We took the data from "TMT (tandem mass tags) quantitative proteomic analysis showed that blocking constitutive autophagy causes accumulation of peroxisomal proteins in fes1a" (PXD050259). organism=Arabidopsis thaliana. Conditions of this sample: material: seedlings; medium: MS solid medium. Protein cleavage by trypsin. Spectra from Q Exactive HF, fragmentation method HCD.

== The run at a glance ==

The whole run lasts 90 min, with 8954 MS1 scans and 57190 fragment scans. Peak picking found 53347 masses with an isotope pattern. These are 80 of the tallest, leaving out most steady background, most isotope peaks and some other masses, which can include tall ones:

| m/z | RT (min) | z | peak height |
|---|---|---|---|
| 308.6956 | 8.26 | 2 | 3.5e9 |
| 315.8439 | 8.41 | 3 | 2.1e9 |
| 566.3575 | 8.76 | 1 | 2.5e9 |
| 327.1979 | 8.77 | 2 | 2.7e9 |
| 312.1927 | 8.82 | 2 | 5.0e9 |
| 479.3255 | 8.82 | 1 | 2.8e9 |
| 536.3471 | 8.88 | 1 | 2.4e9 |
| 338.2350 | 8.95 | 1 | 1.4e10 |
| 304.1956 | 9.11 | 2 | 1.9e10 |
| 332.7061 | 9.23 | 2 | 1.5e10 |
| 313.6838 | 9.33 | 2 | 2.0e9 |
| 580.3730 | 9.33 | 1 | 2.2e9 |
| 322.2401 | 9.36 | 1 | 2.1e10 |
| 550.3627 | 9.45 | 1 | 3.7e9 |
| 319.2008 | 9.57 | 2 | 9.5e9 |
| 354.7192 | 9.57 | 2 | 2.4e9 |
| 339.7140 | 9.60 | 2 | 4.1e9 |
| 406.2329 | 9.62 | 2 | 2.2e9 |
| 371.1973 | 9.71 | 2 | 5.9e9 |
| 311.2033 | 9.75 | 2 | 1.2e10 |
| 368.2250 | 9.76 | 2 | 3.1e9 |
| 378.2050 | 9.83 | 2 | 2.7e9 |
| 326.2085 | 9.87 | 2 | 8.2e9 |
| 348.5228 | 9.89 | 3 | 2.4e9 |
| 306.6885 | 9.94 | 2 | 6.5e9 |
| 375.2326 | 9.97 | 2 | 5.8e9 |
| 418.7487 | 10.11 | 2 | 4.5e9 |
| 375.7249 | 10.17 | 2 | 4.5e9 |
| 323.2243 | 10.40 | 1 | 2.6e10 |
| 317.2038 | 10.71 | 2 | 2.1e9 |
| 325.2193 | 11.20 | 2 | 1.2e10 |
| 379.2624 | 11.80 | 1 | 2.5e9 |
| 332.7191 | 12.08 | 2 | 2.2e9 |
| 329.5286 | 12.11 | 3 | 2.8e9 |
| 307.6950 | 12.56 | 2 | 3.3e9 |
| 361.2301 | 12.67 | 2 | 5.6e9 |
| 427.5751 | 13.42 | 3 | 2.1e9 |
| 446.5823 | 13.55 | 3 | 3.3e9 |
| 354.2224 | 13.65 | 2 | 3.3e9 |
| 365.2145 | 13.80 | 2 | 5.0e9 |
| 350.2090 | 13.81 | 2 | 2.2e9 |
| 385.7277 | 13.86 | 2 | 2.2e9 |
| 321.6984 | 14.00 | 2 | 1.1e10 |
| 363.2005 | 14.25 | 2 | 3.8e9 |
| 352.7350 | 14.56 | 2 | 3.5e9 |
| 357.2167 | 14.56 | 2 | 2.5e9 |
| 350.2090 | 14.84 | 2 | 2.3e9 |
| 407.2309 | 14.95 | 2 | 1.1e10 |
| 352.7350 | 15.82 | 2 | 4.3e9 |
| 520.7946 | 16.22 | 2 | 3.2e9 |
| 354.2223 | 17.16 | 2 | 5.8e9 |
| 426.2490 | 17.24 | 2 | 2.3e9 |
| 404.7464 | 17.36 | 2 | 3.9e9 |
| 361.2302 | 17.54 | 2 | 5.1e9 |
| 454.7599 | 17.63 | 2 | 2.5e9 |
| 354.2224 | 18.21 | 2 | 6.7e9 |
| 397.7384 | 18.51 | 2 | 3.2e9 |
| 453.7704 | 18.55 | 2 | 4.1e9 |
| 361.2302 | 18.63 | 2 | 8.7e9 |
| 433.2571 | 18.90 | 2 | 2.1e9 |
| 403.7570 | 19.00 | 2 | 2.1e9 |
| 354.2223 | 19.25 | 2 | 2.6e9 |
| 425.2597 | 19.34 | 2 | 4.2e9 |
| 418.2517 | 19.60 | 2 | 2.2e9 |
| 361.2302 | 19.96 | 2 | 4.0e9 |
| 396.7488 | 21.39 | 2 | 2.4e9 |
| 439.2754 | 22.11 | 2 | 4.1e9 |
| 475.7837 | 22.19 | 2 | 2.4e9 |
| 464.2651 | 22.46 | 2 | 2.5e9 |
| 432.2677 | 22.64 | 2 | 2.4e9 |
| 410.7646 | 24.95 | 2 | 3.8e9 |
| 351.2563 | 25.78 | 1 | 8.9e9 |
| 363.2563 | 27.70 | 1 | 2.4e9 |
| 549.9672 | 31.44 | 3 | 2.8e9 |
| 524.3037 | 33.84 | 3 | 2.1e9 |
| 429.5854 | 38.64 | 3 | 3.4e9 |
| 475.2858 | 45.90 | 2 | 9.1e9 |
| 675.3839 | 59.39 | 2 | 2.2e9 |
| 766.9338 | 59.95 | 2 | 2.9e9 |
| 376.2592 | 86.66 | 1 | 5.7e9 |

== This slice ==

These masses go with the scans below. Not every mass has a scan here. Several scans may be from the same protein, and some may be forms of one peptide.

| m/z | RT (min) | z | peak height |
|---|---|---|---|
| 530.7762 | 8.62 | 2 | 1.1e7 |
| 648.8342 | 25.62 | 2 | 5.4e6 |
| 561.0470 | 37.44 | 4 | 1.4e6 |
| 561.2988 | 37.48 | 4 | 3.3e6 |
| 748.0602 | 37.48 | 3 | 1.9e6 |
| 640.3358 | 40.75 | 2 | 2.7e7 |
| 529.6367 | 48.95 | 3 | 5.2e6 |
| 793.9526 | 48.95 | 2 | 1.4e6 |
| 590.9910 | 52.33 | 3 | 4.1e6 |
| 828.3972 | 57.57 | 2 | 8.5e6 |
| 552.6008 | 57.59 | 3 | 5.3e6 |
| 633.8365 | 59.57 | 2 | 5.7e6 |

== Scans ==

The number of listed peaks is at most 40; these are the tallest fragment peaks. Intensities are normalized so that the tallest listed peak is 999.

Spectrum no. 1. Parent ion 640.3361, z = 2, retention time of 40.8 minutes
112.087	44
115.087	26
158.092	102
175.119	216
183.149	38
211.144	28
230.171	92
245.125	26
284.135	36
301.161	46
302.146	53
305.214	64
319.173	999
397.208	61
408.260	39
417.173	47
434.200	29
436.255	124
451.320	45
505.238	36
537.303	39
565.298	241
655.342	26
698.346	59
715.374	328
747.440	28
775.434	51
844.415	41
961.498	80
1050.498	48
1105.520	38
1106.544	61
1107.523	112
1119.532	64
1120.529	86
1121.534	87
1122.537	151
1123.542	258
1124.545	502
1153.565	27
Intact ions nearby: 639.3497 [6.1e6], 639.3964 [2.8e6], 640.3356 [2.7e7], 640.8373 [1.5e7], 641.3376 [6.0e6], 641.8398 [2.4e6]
Sequences that fit:
* (tmtpro)-MEPLADGSR, near certain, 99%
Source protein: Glutamate synthase 1 [NADH], chloroplastic (GLT1, Q9LV03)
Peak assignments:
112.087 imm R-NH3
158.092 y1-NH3
175.119 y1
183.149 internal-PL-CO
211.144 internal-PL
245.125 y2-NH3
301.161 y3-H2O
302.146 y3-NH3
305.214 tag ion
319.173 y3
397.208 internal-PLAD
408.260 a1
417.173 y4-NH3
434.200 y4
436.255 b1
505.238 y5
537.303 a2
565.298 b2
698.346 y7-NH3
715.374 y7
747.440 a4
775.434 b4
844.415 y8
961.498 b6

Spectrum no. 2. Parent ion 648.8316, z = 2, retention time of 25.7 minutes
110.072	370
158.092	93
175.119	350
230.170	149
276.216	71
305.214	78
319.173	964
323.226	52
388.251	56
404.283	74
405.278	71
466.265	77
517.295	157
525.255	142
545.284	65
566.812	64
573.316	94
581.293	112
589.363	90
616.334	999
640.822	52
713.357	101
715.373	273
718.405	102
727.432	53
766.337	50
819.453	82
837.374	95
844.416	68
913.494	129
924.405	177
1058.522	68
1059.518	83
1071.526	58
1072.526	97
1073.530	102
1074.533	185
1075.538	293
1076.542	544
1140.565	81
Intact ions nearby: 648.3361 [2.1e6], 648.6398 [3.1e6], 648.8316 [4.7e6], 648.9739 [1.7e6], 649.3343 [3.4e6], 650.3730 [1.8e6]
Sequences that fit:
* (tmtpro)-M(ox)EPLADGSR as its M+1 isotope, near certain, 98%
Source protein: Glutamate synthase 1 [NADH], chloroplastic (GLT1, Q9LV03)
Peak assignments:
158.092 y1-NH3
175.119 y1
305.214 tag ion
319.173 y3
517.295 b2-CH4SO
581.293 b2
616.334 prec-CH4SO(2+)
715.373 y7
727.432 b4-CH4SO
844.416 y8
913.494 b6-CH4SO

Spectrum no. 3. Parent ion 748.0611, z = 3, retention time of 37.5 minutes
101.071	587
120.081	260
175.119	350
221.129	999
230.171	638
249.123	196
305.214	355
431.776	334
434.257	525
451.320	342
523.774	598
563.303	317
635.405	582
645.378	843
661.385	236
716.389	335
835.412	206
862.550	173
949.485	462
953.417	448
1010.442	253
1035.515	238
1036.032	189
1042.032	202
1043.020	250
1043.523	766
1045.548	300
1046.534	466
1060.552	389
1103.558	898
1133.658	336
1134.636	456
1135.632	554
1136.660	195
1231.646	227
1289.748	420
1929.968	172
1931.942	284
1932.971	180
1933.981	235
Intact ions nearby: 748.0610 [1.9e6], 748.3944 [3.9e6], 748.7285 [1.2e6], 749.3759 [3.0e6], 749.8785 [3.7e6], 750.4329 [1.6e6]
Sequences that fit:
* (tmtpro)-EEMSGN(deam)GVAAEARPSK(tmtpro), near certain, 98%
Source protein: Glutamate synthase 1 [NADH], chloroplastic (GLT1, Q9LV03)
Peak assignments:
305.214 tag ion
431.776 y5(2+)
434.257 b1
451.320 y1
563.303 b2
635.405 y3
645.378 y10(2+)
862.550 y5
953.417 b6
1010.442 b7
1133.658 y8
1289.748 y10

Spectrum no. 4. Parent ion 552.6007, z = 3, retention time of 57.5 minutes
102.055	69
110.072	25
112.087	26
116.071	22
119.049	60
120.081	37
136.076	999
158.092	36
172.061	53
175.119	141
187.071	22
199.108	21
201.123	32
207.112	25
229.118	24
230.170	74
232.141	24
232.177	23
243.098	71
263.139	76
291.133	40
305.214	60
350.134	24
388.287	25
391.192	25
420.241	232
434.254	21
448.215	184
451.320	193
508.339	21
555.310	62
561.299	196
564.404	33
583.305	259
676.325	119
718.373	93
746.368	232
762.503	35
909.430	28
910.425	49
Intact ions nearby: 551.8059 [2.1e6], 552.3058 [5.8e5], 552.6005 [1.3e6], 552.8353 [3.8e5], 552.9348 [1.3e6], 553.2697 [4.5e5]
Sequences that fit:
* (tmtpro)-DYYYADLGSER, near certain, 99%
Source protein: Glutamate synthase 1 [NADH], chloroplastic (GLT1, Q9LV03)
Peak assignments:
102.055 imm E
112.087 imm R-NH3
136.076 imm Y
158.092 y1-NH3
175.119 y1
187.071 internal-AD
201.123 internal-DL-CO
229.118 internal-DL
305.214 tag ion
350.134 internal-YAD
391.192 y3
420.241 b1
448.215 y4
555.310 a2
561.299 y5
583.305 b2
676.325 y6
718.373 a3
746.368 b3
909.430 b4
910.425 y8

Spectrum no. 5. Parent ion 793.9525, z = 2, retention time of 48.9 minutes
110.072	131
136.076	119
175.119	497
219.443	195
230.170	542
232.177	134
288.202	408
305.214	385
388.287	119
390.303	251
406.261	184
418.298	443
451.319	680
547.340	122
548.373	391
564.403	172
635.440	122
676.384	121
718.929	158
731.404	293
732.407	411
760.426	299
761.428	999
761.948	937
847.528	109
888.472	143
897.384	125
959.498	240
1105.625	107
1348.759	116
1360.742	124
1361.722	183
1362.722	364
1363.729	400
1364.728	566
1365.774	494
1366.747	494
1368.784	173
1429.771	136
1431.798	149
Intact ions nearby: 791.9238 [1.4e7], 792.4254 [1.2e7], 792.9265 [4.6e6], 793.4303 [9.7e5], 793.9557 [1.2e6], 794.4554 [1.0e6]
Sequences that fit:
* (tmtpro)-IEEM(ox)EAIK(tmtpro), near certain, 99%
Source protein: Glutamate synthase 1 [NADH], chloroplastic (GLT1, Q9LV03)
Peak assignments:
305.214 tag ion
390.303 a1
418.298 b1
451.319 y1
547.340 b2
564.403 y2
635.440 y3
676.384 b3
761.948 prec-CH4SO(2+)
959.498 b6-CH4SO

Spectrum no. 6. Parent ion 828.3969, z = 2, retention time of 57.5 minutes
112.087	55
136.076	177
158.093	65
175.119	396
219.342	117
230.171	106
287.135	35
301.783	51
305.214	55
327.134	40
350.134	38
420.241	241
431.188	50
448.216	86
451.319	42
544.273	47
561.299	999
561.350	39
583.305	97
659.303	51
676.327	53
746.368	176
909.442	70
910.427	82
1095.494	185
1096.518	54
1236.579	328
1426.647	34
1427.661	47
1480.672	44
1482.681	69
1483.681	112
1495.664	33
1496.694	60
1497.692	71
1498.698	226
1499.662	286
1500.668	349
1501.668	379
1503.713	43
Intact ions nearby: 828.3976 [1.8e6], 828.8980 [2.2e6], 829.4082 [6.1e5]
Same neutral mass as scan 4, at another charge and at about the same time. Recurring here: that scan's b1, b2, b3, y1, y4, y5, y6 and y8.
Sequences that fit:
* (tmtpro)-DYYYADLGSER, near certain, 99%
Source protein: Glutamate synthase 1 [NADH], chloroplastic (GLT1, Q9LV03)
Peak assignments:
112.087 imm R-NH3
136.076 imm Y
158.093 y1-NH3
175.119 y1
287.135 y2-NH3
305.214 tag ion
327.134 internal-YY
350.134 internal-YAD
420.241 b1
431.188 y4-NH3
448.216 y4
544.273 y5-NH3
561.299 y5
583.305 b2
659.303 y6-NH3
676.327 y6
746.368 b3
910.427 y8
1095.494 b6

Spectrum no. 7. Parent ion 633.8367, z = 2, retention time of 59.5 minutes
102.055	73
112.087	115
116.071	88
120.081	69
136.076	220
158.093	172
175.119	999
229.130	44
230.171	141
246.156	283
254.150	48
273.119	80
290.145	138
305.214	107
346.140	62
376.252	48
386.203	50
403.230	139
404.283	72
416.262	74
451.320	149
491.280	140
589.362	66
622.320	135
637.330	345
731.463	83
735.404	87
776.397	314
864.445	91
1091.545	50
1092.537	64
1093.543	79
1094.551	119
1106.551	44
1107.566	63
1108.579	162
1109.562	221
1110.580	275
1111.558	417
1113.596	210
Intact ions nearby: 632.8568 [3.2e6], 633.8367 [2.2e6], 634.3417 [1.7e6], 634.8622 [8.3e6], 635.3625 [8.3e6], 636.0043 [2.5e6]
Sequences that fit:
* (tmtpro)-ADMLELDR, near certain, 99%
Source protein: Glutamate synthase 1 [NADH], chloroplastic (GLT1, Q9LV03)
Peak assignments:
102.055 imm E
112.087 imm R-NH3
158.093 y1-NH3
175.119 y1
273.119 y2-NH3
290.145 y2
305.214 tag ion
376.252 b1
386.203 y3-NH3
403.230 y3
491.280 b2
622.320 b3
735.404 b4
776.397 y6
864.445 b5

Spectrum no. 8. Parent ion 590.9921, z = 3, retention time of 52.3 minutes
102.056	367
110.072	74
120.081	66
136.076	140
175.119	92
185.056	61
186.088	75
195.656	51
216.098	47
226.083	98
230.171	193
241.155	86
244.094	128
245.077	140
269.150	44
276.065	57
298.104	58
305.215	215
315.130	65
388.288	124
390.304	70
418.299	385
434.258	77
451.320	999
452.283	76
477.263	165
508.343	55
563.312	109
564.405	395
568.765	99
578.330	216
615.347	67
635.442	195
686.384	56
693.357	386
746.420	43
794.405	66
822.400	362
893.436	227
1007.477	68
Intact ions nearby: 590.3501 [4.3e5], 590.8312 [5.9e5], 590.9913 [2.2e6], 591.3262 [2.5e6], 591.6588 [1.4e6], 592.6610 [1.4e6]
Sequences that fit:
* (tmtpro)-IC(cam)DEANEAIK(tmtpro), near certain, 99%
Source protein: Glutamate synthase 1 [NADH], chloroplastic (GLT1, Q9LV03)
Peak assignments:
102.056 imm E
186.088 internal-AN
216.098 internal-NE-CO
226.083 internal-NE-H2O
244.094 internal-NE
245.077 internal-DE
276.065 internal-C(cam)D
305.215 tag ion
315.130 internal-EAN
390.304 a1
418.299 b1
451.320 y1
564.405 y2
578.330 b2
635.442 y3
693.357 b3
794.405 a4
822.400 b4
893.436 b5
1007.477 b6

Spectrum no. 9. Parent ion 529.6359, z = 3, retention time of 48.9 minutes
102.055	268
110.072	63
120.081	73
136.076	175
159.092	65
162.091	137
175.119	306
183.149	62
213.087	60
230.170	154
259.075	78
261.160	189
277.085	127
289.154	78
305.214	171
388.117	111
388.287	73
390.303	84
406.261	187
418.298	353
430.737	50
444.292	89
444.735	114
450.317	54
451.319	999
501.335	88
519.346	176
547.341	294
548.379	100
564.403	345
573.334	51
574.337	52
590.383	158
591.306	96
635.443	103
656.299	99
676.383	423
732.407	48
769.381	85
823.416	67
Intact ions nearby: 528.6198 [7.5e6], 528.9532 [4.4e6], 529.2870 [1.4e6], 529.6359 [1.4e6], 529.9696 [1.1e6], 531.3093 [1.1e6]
Same neutral mass as scan 5, at another charge and at about the same time. Shared peaks include that scan's b1, b2, b3, y1, y2 and y3.
Sequences that fit:
* (tmtpro)-IEEM(ox)EAIK(tmtpro), near certain, 99%
Source protein: Glutamate synthase 1 [NADH], chloroplastic (GLT1, Q9LV03)
Peak assignments:
102.055 imm E
259.075 internal-EM(ox)-H2O
277.085 internal-EM(ox)
305.214 tag ion
390.303 a1
418.298 b1
451.319 y1
519.346 a2
547.341 b2
564.403 y2
635.443 y3
676.383 b3
823.416 b4

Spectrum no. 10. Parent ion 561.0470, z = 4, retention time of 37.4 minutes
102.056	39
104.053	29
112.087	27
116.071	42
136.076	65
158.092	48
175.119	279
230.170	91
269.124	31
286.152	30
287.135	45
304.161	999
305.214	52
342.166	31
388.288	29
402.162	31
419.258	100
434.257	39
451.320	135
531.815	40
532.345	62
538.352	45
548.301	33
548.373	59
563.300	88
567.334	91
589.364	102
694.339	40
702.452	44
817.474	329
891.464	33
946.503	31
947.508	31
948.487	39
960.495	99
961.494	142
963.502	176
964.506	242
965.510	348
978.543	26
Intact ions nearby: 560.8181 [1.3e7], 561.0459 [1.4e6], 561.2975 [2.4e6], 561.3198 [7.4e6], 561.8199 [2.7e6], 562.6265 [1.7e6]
Against scan 3, the neutral mass is about 1.00 Da lighter. The peaks in common include that scan's b1, b2 and y1.
Sequences that fit:
* (tmtpro)-EEMSGNGVAAEARPSK(tmtpro), very likely, 90%
Source protein: Glutamate synthase 1 [NADH], chloroplastic (GLT1, Q9LV03)
Peak assignments:
102.056 imm E
104.053 imm M
112.087 imm R-NH3
305.214 tag ion
434.257 b1
451.320 y1
531.815 y7(2+)
538.352 y2
563.300 b2
567.334 y8(2+)
694.339 b3

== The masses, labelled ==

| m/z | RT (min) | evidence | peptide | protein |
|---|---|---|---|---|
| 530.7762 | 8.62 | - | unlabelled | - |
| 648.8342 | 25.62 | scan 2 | (tmtpro)-M(ox)EPLADGSR as its M+1 isotope | GLT1 |
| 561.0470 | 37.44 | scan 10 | (tmtpro)-EEMSGNGVAAEARPSK(tmtpro) | GLT1 |
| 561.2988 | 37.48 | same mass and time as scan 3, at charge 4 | (tmtpro)-EEMSGN(deam)GVAAEARPSK(tmtpro) | GLT1 |
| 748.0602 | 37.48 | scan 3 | (tmtpro)-EEMSGN(deam)GVAAEARPSK(tmtpro) | GLT1 |
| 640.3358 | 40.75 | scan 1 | (tmtpro)-MEPLADGSR | GLT1 |
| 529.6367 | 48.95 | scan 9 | (tmtpro)-IEEM(ox)EAIK(tmtpro) | GLT1 |
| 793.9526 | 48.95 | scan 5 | (tmtpro)-IEEM(ox)EAIK(tmtpro) | GLT1 |
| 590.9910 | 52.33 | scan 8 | (tmtpro)-IC(cam)DEANEAIK(tmtpro) | GLT1 |
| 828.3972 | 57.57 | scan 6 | (tmtpro)-DYYYADLGSER | GLT1 |
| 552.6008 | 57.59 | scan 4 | (tmtpro)-DYYYADLGSER | GLT1 |
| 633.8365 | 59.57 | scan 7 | (tmtpro)-ADMLELDR | GLT1 |

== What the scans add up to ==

- Scans 1, 2, 3, 4, 5, 6, 7, 8, 9 and 10: 6 peptides of Glutamate synthase 1 [NADH], chloroplastic (GLT1, Q9LV03). These scans cover residues 311-321, 695-702, 734-743, 1054-1062, 1327-1334 and 1680-1695 of its 2208 residues.